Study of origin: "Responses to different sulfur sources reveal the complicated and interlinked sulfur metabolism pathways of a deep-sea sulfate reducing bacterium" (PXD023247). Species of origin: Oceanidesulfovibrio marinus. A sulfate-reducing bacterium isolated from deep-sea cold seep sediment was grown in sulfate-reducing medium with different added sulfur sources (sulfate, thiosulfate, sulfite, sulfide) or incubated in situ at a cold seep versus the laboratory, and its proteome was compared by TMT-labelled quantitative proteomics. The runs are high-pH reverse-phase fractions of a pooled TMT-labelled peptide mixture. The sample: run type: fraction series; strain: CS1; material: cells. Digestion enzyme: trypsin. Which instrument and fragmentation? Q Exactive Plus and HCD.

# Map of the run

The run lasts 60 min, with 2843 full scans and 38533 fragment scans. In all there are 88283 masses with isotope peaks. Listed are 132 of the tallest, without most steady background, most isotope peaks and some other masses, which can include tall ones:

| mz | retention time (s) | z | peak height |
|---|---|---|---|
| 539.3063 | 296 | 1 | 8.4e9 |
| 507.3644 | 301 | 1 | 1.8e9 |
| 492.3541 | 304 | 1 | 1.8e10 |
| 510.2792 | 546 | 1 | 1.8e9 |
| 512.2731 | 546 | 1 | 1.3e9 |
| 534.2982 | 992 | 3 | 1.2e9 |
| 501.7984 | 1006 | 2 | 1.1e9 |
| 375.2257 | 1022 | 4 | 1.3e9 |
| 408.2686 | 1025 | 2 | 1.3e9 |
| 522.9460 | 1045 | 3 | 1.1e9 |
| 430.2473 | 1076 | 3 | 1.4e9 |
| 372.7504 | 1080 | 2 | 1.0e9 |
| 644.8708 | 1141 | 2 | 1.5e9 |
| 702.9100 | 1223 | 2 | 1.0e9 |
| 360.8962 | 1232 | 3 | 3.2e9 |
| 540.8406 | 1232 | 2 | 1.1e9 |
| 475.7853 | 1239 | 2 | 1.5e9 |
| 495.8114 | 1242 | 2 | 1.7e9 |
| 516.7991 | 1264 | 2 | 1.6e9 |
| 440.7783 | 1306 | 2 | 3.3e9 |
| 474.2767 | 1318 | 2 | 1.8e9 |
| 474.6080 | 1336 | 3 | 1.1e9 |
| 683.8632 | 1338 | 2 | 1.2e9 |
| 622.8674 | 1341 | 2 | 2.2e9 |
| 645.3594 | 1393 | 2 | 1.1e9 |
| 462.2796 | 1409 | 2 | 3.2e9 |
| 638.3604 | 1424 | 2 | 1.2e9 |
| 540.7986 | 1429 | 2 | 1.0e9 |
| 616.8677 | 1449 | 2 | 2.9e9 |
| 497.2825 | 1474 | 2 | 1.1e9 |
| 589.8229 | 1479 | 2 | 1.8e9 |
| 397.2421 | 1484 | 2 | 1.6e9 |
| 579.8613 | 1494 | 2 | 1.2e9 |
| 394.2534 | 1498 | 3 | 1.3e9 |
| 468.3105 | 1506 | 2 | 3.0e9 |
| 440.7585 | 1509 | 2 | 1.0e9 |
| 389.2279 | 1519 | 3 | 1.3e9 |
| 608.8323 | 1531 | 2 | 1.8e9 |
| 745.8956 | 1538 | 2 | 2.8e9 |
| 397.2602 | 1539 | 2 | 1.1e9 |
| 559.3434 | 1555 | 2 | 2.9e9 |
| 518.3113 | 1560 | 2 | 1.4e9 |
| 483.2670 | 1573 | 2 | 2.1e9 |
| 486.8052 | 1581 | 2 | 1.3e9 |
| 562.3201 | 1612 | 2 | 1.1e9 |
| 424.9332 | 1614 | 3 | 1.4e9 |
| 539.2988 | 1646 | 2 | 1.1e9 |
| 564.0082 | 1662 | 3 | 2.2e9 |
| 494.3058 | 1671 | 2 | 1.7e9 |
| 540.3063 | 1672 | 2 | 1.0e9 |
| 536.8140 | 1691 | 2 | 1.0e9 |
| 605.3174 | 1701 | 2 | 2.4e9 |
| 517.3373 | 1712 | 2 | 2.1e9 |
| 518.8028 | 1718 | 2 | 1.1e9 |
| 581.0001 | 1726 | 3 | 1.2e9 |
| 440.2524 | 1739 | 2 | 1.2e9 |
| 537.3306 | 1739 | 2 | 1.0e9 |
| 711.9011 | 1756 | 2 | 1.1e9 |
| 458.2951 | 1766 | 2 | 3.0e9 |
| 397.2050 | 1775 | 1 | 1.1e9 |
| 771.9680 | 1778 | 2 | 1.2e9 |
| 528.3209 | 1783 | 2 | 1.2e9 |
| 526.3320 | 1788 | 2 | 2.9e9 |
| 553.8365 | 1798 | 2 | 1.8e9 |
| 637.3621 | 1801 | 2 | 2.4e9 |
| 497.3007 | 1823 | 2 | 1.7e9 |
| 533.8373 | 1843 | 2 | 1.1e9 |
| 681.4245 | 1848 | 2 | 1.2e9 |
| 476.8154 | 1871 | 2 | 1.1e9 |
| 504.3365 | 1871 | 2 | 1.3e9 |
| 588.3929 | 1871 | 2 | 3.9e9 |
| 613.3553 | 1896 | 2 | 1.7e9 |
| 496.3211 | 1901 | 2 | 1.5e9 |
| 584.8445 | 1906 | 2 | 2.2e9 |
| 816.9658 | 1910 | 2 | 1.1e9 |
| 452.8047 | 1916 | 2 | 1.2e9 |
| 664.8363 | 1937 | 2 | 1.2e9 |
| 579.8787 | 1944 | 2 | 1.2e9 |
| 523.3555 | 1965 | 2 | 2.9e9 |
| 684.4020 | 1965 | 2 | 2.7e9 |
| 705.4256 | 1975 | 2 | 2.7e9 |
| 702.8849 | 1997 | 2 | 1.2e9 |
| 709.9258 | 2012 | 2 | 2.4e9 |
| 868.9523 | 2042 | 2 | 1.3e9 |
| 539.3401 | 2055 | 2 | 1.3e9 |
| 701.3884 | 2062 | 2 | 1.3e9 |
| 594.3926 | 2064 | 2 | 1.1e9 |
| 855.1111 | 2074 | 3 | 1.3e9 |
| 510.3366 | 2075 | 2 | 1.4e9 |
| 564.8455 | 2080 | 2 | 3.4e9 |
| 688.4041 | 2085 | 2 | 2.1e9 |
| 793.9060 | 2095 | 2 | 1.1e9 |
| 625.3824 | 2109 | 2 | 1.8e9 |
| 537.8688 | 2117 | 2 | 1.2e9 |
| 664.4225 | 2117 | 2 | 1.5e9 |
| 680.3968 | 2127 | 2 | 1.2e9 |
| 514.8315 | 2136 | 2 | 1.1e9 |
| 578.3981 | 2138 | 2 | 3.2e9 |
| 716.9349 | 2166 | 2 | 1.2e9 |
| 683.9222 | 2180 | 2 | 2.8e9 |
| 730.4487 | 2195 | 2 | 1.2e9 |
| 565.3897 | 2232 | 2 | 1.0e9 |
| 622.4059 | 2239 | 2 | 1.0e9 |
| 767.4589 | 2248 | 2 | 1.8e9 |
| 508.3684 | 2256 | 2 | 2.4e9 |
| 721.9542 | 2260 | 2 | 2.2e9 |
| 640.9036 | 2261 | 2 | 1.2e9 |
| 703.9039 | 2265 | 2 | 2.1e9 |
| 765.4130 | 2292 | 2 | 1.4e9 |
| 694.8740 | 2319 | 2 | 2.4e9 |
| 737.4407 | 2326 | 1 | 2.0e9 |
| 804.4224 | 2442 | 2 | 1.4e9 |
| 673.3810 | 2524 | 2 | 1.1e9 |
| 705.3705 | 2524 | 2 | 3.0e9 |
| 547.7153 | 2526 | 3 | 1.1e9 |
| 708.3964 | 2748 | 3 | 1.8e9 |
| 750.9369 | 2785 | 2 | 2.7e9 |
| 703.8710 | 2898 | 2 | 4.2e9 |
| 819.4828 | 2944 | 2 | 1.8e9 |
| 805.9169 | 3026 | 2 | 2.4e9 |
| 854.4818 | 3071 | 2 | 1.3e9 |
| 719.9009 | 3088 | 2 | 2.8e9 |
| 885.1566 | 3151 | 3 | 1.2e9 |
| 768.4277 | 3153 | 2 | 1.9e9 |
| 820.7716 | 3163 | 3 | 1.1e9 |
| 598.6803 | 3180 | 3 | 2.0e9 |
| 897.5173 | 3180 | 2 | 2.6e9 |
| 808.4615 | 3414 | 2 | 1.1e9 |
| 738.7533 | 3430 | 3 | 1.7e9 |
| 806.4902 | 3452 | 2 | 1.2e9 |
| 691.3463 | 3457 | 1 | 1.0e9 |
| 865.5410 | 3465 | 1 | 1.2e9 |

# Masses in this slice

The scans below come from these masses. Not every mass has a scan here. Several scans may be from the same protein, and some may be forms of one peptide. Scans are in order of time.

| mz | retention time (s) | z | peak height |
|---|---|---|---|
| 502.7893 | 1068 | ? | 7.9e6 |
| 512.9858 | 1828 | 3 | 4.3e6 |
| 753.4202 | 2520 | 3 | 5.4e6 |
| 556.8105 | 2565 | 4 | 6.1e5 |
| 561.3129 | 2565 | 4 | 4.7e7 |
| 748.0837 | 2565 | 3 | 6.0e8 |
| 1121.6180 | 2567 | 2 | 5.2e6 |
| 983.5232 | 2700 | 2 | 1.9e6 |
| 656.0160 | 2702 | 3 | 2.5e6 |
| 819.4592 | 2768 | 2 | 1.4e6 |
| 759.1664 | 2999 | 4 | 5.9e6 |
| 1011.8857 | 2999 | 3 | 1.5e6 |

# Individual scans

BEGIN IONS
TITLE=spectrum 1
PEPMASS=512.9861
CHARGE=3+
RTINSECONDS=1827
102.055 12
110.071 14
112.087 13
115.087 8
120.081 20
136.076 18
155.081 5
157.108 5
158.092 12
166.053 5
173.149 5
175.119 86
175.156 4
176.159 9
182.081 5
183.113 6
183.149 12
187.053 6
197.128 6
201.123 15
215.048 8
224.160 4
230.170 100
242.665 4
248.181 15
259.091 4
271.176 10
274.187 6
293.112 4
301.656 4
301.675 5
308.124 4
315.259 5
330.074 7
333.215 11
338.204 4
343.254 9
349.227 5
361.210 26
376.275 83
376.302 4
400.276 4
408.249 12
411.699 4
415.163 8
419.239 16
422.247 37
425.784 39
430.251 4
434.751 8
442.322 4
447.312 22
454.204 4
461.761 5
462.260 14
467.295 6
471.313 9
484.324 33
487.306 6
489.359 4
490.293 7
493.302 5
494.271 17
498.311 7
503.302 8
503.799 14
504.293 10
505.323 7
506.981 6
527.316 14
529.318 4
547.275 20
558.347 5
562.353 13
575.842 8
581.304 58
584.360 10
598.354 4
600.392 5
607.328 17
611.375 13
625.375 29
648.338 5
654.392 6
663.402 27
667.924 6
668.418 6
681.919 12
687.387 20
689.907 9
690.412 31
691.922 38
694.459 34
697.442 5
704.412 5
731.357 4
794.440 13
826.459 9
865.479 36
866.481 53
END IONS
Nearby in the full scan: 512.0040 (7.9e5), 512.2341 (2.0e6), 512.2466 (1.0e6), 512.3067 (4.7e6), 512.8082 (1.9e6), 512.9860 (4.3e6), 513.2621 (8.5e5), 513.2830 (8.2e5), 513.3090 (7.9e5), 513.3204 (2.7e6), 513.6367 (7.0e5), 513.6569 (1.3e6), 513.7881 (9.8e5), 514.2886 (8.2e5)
Ions assigned: {"175.12": "y1", "484.32": "y4", "242.67": "y4 2+", "694.46": "y6", "425.78": "y7 2+", "343.25": "b1", "471.31": "b2", "687.39": "b4", "422.25": "b5 2+", "527.32": "b7 2+", "575.84": "b8 2+", "625.38": "b9 2+", "681.92": "b10 2+", "157.11": "y1-H2O", "158.09": "y1-NH3", "271.18": "y2-NH3", "467.30": "y4-NH3", "826.46": "b5-NH3", "462.26": "b6-NH3 2+", "315.26": "a1", "506.98": "precursor-H2O 3+", "112.09": "imm. R-NH3", "230.17": "tag ion"}
Interpretation: [TMT6plex]-LQTDRPIPVIR
Match probability: 0.99
From: fructose-bisphosphate aldolase (E8L03_18205, A0ABX6NJE4)

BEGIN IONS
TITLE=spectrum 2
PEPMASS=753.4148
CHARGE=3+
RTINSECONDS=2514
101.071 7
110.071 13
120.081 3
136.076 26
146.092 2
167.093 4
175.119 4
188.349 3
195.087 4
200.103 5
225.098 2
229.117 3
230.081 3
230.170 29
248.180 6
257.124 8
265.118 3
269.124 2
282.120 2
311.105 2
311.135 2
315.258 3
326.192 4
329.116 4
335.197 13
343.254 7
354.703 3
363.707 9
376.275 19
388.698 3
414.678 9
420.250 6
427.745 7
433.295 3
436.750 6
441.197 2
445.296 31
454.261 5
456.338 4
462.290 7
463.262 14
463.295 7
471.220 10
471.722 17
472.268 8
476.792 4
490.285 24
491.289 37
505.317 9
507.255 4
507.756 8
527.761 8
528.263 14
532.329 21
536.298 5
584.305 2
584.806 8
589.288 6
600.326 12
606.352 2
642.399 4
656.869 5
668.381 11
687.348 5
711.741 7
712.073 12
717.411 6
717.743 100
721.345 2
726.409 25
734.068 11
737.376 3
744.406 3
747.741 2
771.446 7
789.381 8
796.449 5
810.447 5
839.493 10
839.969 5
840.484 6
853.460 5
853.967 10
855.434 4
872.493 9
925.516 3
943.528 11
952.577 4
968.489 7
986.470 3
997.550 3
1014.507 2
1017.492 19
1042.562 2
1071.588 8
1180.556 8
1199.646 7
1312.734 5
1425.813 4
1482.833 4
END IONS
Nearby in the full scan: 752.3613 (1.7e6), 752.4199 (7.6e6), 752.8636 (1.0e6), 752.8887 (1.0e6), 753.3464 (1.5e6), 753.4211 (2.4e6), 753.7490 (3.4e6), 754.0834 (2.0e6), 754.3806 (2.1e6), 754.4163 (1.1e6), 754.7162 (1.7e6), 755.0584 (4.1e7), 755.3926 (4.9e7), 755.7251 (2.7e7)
Ions assigned: {"376.28": "y1", "388.70": "y4 2+", "343.25": "b1", "456.34": "b2", "642.40": "b4", "771.45": "b5", "872.49": "b6", "943.53": "b7", "1071.59": "b8", "1199.65": "b9", "1312.73": "b10", "1425.81": "b11", "1482.83": "b12", "1042.56": "y7-NH3", "925.52": "b7-H2O", "315.26": "a1", "747.74": "precursor-NH3 3+", "101.07": "imm. Q", "110.07": "imm. H", "230.17": "tag ion"}
Interpretation: [TMT6plex]-LLGEETAQQLLGH[Oxidation]SC[Carbamidomethyl]K[TMT6plex]
Match probability: 0.35
From: fructose-bisphosphate aldolase (E8L03_18205, A0ABX6NJE4), if the peptide is right

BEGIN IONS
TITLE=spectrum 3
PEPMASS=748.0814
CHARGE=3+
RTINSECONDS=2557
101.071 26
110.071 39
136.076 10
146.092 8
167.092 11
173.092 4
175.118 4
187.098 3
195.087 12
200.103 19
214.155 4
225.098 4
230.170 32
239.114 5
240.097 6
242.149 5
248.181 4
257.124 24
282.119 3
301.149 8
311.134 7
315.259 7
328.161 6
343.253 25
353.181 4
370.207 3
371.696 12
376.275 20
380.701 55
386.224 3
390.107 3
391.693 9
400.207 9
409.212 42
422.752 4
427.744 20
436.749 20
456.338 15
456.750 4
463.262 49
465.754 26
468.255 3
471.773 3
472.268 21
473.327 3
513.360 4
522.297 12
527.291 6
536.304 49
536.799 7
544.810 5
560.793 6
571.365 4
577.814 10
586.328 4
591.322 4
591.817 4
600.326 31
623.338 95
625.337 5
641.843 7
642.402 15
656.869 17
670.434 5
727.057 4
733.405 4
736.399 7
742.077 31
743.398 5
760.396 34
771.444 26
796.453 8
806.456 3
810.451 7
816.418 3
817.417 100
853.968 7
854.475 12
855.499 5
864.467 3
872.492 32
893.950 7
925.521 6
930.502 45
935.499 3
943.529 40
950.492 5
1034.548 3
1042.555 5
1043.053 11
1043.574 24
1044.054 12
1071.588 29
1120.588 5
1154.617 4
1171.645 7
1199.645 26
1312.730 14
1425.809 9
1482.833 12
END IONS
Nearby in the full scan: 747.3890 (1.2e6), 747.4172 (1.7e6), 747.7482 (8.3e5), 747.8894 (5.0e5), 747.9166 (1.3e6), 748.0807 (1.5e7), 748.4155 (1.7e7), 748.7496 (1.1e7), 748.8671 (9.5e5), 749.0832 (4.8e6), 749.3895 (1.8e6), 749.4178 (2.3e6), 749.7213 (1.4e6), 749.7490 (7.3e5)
Ions assigned: {"376.28": "y1", "536.30": "y2", "623.34": "y3", "760.40": "y4", "380.70": "y4 2+", "817.42": "y5", "409.21": "y5 2+", "930.50": "y6", "465.75": "y6 2+", "522.30": "y7 2+", "1171.65": "y8", "586.33": "y8 2+", "736.40": "y11 2+", "893.95": "y14 2+", "950.49": "y15 2+", "343.25": "b1", "456.34": "b2", "513.36": "b3", "642.40": "b4", "771.44": "b5", "872.49": "b6", "943.53": "b7", "1071.59": "b8", "1199.65": "b9", "1312.73": "b10", "1425.81": "b11", "1482.83": "b12", "810.45": "b13 2+", "853.97": "b14 2+", "371.70": "y4-H2O 2+", "400.21": "y5-H2O 2+", "456.75": "y6-H2O 2+", "1154.62": "y8-NH3", "577.81": "y8-NH3 2+", "641.84": "y9-NH3 2+", "854.48": "b6-H2O", "925.52": "b7-H2O", "315.26": "a1", "742.08": "precursor-H2O 3+", "167.09": "int. GH-CO", "173.09": "int. TA", "195.09": "int. GH", "200.10": "int. AQ", "214.16": "int. QL-CO", "225.10": "int. HS", "242.15": "int. QL", "257.12": "int. QQ", "282.12": "int. GHS", "301.15": "int. TAQ", "328.16": "int. AQQ", "370.21": "int. QQL", "101.07": "imm. Q", "110.07": "imm. H", "230.17": "tag ion"}
Interpretation: [TMT6plex]-LLGEETAQQLLGHSC[Carbamidomethyl]K[TMT6plex]
Match probability: 0.99
From: fructose-bisphosphate aldolase (E8L03_18205, A0ABX6NJE4)

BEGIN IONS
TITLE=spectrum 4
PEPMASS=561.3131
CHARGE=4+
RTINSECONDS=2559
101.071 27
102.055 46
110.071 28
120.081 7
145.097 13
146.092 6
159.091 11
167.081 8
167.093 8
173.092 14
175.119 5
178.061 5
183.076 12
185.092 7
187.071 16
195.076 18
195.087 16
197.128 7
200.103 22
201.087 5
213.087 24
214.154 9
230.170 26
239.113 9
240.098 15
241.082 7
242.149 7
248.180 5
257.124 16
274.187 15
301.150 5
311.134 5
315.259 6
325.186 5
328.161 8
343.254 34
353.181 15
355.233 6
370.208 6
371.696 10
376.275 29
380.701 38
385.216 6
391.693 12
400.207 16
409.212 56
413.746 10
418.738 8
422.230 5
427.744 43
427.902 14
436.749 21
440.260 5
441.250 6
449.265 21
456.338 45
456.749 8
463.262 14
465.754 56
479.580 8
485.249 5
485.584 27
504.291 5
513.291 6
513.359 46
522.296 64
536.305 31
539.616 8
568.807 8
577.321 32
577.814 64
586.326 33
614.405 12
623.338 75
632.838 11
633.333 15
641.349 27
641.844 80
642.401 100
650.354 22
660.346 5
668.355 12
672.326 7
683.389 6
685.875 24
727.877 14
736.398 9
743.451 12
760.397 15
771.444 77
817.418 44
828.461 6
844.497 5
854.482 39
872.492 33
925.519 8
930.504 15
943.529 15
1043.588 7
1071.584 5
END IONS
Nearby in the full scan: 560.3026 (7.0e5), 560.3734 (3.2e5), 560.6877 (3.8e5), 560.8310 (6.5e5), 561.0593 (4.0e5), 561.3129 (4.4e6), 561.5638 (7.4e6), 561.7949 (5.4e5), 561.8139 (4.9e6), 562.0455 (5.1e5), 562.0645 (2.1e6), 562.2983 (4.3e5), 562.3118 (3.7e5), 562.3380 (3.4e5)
The same neutral mass as scan 3, at another charge and at about the same time. Recurring here: scan 3's y4 2+, y5, y5 2+, y6, y6 2+, y7 2+, y8 2+ and y11 2+.
Ions assigned: {"376.28": "y1", "536.31": "y2", "623.34": "y3", "760.40": "y4", "380.70": "y4 2+", "817.42": "y5", "409.21": "y5 2+", "930.50": "y6", "465.75": "y6 2+", "1043.59": "y7", "522.30": "y7 2+", "586.33": "y8 2+", "650.35": "y9 2+", "685.88": "y10 2+", "736.40": "y11 2+", "343.25": "b1", "456.34": "b2", "513.36": "b3", "642.40": "b4", "771.44": "b5", "872.49": "b6", "943.53": "b7", "1071.58": "b8", "371.70": "y4-H2O 2+", "400.21": "y5-H2O 2+", "456.75": "y6-H2O 2+", "513.29": "y7-H2O 2+", "577.32": "y8-H2O 2+", "577.81": "y8-NH3 2+", "641.35": "y9-H2O 2+", "641.84": "y9-NH3 2+", "727.88": "y11-NH3 2+", "854.48": "b6-H2O", "925.52": "b7-H2O", "315.26": "a1", "614.41": "a4", "743.45": "a5", "844.50": "a6", "145.10": "int. TA-CO", "167.09": "int. GH-CO", "173.09": "int. TA", "187.07": "int. GE", "195.09": "int. GH", "200.10": "int. AQ", "214.15": "int. QL-CO", "242.15": "int. QL", "257.12": "int. QQ", "301.15": "int. TAQ", "328.16": "int. AQQ", "355.23": "int. QLL", "370.21": "int. QQL", "101.07": "imm. Q", "102.06": "imm. E", "110.07": "imm. H", "230.17": "tag ion"}
Interpretation: [TMT6plex]-LLGEETAQQLLGHSC[Carbamidomethyl]K[TMT6plex]
Match probability: 0.99
From: fructose-bisphosphate aldolase (E8L03_18205, A0ABX6NJE4)

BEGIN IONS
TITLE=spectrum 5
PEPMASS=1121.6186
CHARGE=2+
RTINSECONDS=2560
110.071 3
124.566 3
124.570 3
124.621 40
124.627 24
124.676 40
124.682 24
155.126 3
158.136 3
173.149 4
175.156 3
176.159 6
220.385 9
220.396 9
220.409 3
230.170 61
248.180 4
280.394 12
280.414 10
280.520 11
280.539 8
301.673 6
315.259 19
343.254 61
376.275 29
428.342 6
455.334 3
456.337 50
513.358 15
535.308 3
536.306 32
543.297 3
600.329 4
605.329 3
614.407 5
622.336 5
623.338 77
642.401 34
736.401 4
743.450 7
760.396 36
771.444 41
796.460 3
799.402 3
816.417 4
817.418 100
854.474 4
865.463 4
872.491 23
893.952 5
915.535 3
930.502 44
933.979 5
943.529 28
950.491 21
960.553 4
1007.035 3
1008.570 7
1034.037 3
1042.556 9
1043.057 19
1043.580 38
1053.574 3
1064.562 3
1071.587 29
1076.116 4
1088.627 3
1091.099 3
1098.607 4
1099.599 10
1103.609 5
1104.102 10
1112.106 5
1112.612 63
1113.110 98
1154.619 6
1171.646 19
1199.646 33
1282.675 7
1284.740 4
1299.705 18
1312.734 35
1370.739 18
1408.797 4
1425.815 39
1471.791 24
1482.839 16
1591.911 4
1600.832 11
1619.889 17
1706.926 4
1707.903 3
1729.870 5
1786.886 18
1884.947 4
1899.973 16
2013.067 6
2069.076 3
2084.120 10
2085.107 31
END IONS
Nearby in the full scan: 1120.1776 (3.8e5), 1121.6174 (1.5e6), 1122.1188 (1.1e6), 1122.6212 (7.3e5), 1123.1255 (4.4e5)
The same neutral mass as scan 3, at another charge and at about the same time. Shared peaks include scan 3's y3, y4, y5, y6, y8, y11 2+, y14 2+ and y15 2+.
Ions assigned: {"376.28": "y1", "536.31": "y2", "623.34": "y3", "760.40": "y4", "817.42": "y5", "930.50": "y6", "1043.58": "y7", "1171.65": "y8", "1299.71": "y9", "1370.74": "y10", "1471.79": "y11", "736.40": "y11 2+", "1600.83": "y12", "1729.87": "y13", "1786.89": "y14", "893.95": "y14 2+", "1899.97": "y15", "950.49": "y15 2+", "343.25": "b1", "456.34": "b2", "513.36": "b3", "642.40": "b4", "771.44": "b5", "872.49": "b6", "943.53": "b7", "1071.59": "b8", "1199.65": "b9", "1312.73": "b10", "1425.82": "b11", "1482.84": "b12", "1619.89": "b13", "1706.93": "b14", "933.98": "b15 2+", "605.33": "y3-H2O", "799.40": "y5-H2O", "1154.62": "y8-NH3", "1282.68": "y9-NH3", "854.47": "b6-H2O", "1053.57": "b8-H2O", "1408.80": "b11-NH3", "315.26": "a1", "428.34": "a2", "614.41": "a4", "743.45": "a5", "915.54": "a7", "1284.74": "a10", "1112.61": "precursor-H2O 2+", "1113.11": "precursor-NH3 2+", "110.07": "imm. H", "230.17": "tag ion"}
Interpretation: [TMT6plex]-LLGEETAQQLLGHSC[Carbamidomethyl]K[TMT6plex]
Match probability: 0.99
From: fructose-bisphosphate aldolase (E8L03_18205, A0ABX6NJE4)

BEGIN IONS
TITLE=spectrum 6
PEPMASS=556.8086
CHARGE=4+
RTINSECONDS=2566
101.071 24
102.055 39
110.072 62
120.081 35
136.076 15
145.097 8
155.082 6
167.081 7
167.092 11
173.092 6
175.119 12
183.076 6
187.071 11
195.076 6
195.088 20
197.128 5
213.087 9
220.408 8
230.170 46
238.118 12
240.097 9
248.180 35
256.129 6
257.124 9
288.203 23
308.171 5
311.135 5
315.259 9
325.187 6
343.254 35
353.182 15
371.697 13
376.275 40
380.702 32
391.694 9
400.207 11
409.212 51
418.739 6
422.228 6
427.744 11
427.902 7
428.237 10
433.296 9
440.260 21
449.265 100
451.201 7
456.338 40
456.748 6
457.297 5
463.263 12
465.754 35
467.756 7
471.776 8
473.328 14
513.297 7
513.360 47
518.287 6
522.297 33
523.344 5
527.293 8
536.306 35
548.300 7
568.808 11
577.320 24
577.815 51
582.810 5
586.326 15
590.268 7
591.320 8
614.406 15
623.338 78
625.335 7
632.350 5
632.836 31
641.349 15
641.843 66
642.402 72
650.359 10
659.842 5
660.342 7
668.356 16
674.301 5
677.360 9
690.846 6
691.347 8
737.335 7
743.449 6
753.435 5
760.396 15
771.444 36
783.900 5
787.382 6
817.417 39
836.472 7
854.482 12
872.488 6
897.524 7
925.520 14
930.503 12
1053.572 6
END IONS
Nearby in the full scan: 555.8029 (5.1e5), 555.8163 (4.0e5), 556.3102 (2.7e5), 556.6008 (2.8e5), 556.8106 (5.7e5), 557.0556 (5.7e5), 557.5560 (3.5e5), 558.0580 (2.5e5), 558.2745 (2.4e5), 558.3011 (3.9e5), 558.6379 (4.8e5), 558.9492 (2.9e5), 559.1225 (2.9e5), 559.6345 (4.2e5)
Ions assigned: no ion series assigned
Interpretation: no confident match

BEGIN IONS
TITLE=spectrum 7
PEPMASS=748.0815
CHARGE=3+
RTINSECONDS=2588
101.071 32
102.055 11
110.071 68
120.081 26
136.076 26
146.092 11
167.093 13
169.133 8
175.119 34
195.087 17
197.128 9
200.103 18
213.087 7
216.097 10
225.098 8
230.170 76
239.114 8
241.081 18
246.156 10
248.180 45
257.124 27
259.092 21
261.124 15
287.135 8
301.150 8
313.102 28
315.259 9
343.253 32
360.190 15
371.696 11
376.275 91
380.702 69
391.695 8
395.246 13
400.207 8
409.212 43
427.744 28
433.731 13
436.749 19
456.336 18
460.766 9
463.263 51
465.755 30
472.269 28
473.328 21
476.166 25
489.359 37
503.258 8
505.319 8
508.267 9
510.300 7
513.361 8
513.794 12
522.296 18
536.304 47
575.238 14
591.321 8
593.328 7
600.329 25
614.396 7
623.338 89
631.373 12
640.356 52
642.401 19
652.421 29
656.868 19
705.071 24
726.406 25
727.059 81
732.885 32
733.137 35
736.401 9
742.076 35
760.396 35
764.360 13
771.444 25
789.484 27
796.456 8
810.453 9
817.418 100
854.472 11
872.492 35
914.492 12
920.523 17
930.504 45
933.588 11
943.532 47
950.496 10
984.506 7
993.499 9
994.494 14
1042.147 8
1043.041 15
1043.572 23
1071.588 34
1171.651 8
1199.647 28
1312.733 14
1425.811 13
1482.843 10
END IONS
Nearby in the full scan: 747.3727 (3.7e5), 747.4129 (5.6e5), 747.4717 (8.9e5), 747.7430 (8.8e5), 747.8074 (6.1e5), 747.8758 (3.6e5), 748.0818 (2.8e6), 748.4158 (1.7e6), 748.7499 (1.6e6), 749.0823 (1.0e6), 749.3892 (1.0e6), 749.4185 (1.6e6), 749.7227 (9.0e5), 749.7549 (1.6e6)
The same neutral mass as scan 5, in a different charge state and at about the same time. Recurring here: that scan's y2, y3, y4, y5, y6, y8, y11 2+ and y15 2+.
Ions assigned: {"376.28": "y1", "536.30": "y2", "623.34": "y3", "760.40": "y4", "380.70": "y4 2+", "817.42": "y5", "409.21": "y5 2+", "930.50": "y6", "465.76": "y6 2+", "522.30": "y7 2+", "1171.65": "y8", "736.40": "y11 2+", "950.50": "y15 2+", "343.25": "b1", "456.34": "b2", "513.36": "b3", "642.40": "b4", "771.44": "b5", "872.49": "b6", "943.53": "b7", "1071.59": "b8", "1199.65": "b9", "1312.73": "b10", "1425.81": "b11", "1482.84": "b12", "810.45": "b13 2+", "371.70": "y4-H2O 2+", "400.21": "y5-H2O 2+", "854.47": "b6-H2O", "315.26": "a1", "742.08": "precursor-H2O 3+", "167.09": "int. GH-CO", "195.09": "int. GH", "200.10": "int. AQ", "225.10": "int. HS", "241.08": "int. EE-H2O", "257.12": "int. QQ", "259.09": "int. EE", "301.15": "int. TAQ", "101.07": "imm. Q", "102.06": "imm. E", "110.07": "imm. H", "230.17": "tag ion"}
Interpretation: [TMT6plex]-LLGEETAQQLLGHSC[Carbamidomethyl]K[TMT6plex]
Match probability: 0.99
From: fructose-bisphosphate aldolase (E8L03_18205, A0ABX6NJE4)

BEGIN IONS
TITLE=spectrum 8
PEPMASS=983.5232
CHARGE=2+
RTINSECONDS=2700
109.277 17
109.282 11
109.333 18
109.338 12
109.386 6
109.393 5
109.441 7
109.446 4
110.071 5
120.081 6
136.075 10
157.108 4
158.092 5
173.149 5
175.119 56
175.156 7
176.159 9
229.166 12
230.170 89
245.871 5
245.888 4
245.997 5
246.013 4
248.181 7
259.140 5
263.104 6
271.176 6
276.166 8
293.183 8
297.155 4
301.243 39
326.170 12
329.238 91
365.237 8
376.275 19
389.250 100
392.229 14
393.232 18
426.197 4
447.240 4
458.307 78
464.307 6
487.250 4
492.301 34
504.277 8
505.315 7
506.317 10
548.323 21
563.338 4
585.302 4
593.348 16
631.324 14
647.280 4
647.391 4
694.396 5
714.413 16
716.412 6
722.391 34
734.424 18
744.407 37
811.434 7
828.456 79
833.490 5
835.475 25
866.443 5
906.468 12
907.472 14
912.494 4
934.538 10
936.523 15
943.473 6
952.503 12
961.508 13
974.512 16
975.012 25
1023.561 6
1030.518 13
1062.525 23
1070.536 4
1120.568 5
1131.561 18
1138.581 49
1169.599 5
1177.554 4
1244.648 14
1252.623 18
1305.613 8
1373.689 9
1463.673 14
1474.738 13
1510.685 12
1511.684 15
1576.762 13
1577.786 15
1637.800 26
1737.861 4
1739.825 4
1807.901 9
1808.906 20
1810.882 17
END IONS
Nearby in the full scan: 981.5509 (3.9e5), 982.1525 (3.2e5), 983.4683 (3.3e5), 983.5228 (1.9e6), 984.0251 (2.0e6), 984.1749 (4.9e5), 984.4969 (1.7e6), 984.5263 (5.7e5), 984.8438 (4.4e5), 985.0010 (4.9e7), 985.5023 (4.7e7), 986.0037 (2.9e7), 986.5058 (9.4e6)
Ions assigned: {"175.12": "y1", "276.17": "y2", "389.25": "y3", "504.28": "y4", "714.41": "y6", "828.46": "y7", "1030.52": "y9", "1131.56": "y10", "1244.65": "y11", "1373.69": "y12", "1474.74": "y13", "1637.80": "y14", "329.24": "b1", "492.30": "b2", "593.35": "b3", "722.39": "b4", "835.48": "b5", "936.52": "b6", "1023.56": "b7", "1138.58": "b8", "1252.62": "b9", "1577.79": "b12", "157.11": "y1-H2O", "158.09": "y1-NH3", "259.14": "y2-NH3", "487.25": "y4-NH3", "811.43": "y7-NH3", "1120.57": "b8-H2O", "301.24": "a1", "464.31": "a2", "694.40": "a4", "974.51": "precursor-H2O 2+", "975.01": "precursor-NH3 2+", "326.17": "int. PID", "136.08": "imm. Y", "230.17": "tag ion"}
Interpretation: [TMT6plex]-VYTELTSDNPIDLTR
Match probability: 0.99
From: fructose-bisphosphate aldolase (E8L03_18205, A0ABX6NJE4)

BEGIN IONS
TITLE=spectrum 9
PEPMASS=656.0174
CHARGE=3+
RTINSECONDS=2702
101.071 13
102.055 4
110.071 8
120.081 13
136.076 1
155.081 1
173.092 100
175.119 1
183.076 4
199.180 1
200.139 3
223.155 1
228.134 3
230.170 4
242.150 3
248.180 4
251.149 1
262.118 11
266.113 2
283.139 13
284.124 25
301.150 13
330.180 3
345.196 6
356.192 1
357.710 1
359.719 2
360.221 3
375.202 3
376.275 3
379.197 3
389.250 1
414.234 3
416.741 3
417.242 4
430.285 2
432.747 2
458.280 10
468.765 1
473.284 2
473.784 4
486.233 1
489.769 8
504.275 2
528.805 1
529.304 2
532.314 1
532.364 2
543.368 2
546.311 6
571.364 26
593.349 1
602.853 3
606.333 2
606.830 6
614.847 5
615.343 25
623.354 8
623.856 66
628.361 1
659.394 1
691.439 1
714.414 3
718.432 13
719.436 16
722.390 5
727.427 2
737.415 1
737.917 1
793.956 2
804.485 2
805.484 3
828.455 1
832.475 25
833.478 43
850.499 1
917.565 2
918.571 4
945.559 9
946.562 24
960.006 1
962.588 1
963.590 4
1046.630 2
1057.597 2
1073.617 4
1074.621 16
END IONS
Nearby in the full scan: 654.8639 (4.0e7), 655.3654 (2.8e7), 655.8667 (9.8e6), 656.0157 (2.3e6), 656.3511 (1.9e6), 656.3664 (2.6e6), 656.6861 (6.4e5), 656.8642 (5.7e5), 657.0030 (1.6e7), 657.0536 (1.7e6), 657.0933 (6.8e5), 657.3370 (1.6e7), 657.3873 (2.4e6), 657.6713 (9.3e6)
The same neutral mass as scan 8, at another charge and at about the same time. Recurring here: that scan's b3, b4, y1, y3, y4, y6 and y7.
Ions assigned: {"175.12": "y1", "389.25": "y3", "504.28": "y4", "714.41": "y6", "357.71": "y6 2+", "828.46": "y7", "593.35": "b3", "722.39": "b4", "102.06": "imm. E", "136.08": "imm. Y", "230.17": "tag ion"}
Interpretation: [TMT6plex]-VYTELTSDNPIDLTR
Match probability: 0.90
From: fructose-bisphosphate aldolase (E8L03_18205, A0ABX6NJE4)

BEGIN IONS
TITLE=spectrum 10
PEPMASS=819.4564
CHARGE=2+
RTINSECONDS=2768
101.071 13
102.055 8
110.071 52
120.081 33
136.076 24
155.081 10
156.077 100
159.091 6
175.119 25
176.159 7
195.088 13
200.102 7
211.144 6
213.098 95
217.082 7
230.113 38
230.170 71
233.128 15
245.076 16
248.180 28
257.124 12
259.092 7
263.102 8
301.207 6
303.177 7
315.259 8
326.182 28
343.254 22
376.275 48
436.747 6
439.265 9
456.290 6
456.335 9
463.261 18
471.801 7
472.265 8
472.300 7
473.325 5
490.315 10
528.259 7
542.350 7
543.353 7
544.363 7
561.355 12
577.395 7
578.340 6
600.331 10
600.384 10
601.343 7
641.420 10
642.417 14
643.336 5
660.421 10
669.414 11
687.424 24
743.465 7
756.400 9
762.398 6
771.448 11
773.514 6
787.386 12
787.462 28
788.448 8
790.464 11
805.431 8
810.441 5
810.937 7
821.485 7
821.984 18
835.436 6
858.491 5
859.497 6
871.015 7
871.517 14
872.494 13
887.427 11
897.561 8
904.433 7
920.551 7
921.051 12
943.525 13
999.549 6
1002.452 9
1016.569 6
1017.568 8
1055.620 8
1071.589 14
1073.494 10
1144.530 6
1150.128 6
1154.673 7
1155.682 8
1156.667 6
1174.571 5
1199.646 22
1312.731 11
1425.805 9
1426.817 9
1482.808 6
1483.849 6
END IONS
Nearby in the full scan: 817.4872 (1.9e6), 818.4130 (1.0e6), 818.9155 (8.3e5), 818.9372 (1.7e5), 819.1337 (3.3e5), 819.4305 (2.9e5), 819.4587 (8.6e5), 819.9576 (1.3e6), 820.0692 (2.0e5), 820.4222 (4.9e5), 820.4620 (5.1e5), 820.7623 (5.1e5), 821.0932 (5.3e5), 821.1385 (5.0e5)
Relative to scan 3, the neutral mass is about 604.32 Da lighter. Recurring here: that scan's b2, b5, b6, b7, b8, b9, b10 and b11. Moved by the same mass: that scan's y4 to 156.08 (y1 here), y5 to 213.10 (y2 here), y6 to 326.18 (y3 here).
Ions assigned: {"156.08": "y1", "213.10": "y2", "326.18": "y3", "439.27": "y4", "343.25": "b1", "456.34": "b2", "771.45": "b5", "872.49": "b6", "943.53": "b7", "1071.59": "b8", "1199.65": "b9", "1312.73": "b10", "1425.81": "b11", "195.09": "y2-H2O", "315.26": "a1", "810.44": "precursor-H2O 2+", "810.94": "precursor-NH3 2+", "101.07": "imm. Q", "102.06": "imm. E", "110.07": "imm. H", "230.17": "tag ion", "1426.82": "b11 isotope"}
Interpretation: [TMT6plex]-LLGEETAQQLLGH
Match probability: 0.99
From: fructose-bisphosphate aldolase (E8L03_18205, A0ABX6NJE4)

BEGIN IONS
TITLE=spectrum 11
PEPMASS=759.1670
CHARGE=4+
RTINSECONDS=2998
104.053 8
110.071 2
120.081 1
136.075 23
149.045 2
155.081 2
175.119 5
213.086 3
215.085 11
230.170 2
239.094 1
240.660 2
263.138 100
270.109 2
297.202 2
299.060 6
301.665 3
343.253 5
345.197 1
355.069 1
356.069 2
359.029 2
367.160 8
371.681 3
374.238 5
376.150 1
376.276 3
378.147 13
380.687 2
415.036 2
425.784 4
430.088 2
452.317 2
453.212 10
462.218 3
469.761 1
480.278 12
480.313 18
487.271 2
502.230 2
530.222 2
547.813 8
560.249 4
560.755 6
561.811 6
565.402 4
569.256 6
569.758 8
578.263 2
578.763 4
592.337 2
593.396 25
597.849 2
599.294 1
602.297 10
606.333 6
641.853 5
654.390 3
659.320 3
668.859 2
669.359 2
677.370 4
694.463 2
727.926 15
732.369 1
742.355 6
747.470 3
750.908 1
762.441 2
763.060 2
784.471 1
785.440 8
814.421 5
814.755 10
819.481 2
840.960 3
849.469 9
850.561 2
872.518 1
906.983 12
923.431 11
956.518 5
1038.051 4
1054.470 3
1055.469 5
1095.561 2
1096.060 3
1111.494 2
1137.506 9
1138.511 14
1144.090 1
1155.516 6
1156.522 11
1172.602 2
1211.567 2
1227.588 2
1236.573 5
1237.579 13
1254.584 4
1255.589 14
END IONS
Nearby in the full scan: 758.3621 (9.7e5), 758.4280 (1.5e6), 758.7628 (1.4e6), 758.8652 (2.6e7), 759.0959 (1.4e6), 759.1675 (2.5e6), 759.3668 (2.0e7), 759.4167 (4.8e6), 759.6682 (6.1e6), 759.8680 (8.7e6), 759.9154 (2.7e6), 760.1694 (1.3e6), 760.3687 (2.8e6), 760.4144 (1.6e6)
Relative to scan 1, this peptide measures about 1496.70 Da heavier. The peaks in common include scan 1's b1, y1, y6 and y7 2+.
Ions assigned: {"175.12": "y1", "694.46": "y6", "850.56": "y7", "425.78": "y7 2+", "597.85": "y10 2+", "654.39": "y11 2+", "727.93": "y12 2+", "785.44": "y13 2+", "849.47": "y14 2+", "906.98": "y15 2+", "956.52": "y16 2+", "1038.05": "y17 2+", "1095.56": "y18 2+", "1144.09": "y19 2+", "763.06": "y19 3+", "1172.60": "y20 2+", "814.42": "y21 3+", "343.25": "b1", "480.31": "b2", "240.66": "b2 2+", "593.40": "b3", "297.20": "b3 2+", "747.47": "b5", "374.24": "b5 2+", "480.28": "b7 2+", "561.81": "b8 2+", "668.86": "b10 2+", "840.96": "y14-NH3 2+", "452.32": "a2", "565.40": "a3", "270.11": "int. GPD", "367.16": "int. PGPD", "376.15": "int. PDY", "530.22": "int. PGPDY", "110.07": "imm. H", "120.08": "imm. F", "136.08": "imm. Y", "230.17": "tag ion", "669.36": "b10 2+ isotope", "814.76": "y21 3+ isotope", "1096.06": "y18 2+ isotope"}
Interpretation: [TMT6plex]-LHLPGPDYVDQN[Deamidated]FLQTDRPIPVIR
Match probability: 0.98
From: fructose-bisphosphate aldolase (E8L03_18205, A0ABX6NJE4)

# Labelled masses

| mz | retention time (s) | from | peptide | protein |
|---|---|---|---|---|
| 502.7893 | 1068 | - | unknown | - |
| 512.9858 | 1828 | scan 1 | [TMT6plex]-LQTDRPIPVIR | fructose-bisphosphate aldolase (A0ABX6NJE4) |
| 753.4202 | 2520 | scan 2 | [TMT6plex]-LLGEETAQQLLGH[Oxidation]SC[Carbamidomethyl]K[TMT6plex] (only a guess) | fructose-bisphosphate aldolase (A0ABX6NJE4), if the peptide is right |
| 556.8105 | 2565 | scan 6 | unknown | - |
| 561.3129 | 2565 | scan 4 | [TMT6plex]-LLGEETAQQLLGHSC[Carbamidomethyl]K[TMT6plex] | fructose-bisphosphate aldolase (A0ABX6NJE4) |
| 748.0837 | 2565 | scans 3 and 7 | [TMT6plex]-LLGEETAQQLLGHSC[Carbamidomethyl]K[TMT6plex] | fructose-bisphosphate aldolase (A0ABX6NJE4) |
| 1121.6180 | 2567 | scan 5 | [TMT6plex]-LLGEETAQQLLGHSC[Carbamidomethyl]K[TMT6plex] | fructose-bisphosphate aldolase (A0ABX6NJE4) |
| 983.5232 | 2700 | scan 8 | [TMT6plex]-VYTELTSDNPIDLTR | fructose-bisphosphate aldolase (A0ABX6NJE4) |
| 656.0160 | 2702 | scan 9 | [TMT6plex]-VYTELTSDNPIDLTR | fructose-bisphosphate aldolase (A0ABX6NJE4) |
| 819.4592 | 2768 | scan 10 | [TMT6plex]-LLGEETAQQLLGH | fructose-bisphosphate aldolase (A0ABX6NJE4) |
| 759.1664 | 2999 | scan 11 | [TMT6plex]-LHLPGPDYVDQN[Deamidated]FLQTDRPIPVIR | fructose-bisphosphate aldolase (A0ABX6NJE4) |
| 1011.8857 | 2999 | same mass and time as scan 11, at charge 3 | [TMT6plex]-LHLPGPDYVDQN[Deamidated]FLQTDRPIPVIR | fructose-bisphosphate aldolase (A0ABX6NJE4) |

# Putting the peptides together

- Scans 1, 3, 4, 5, 7, 8, 9, 10 and 11: 5 peptides of fructose-bisphosphate aldolase (E8L03_18205, A0ABX6NJE4). These scans cover residues 7-22, 29-52 and 260-274 of its 350 residues. Scan 2 may belong here too.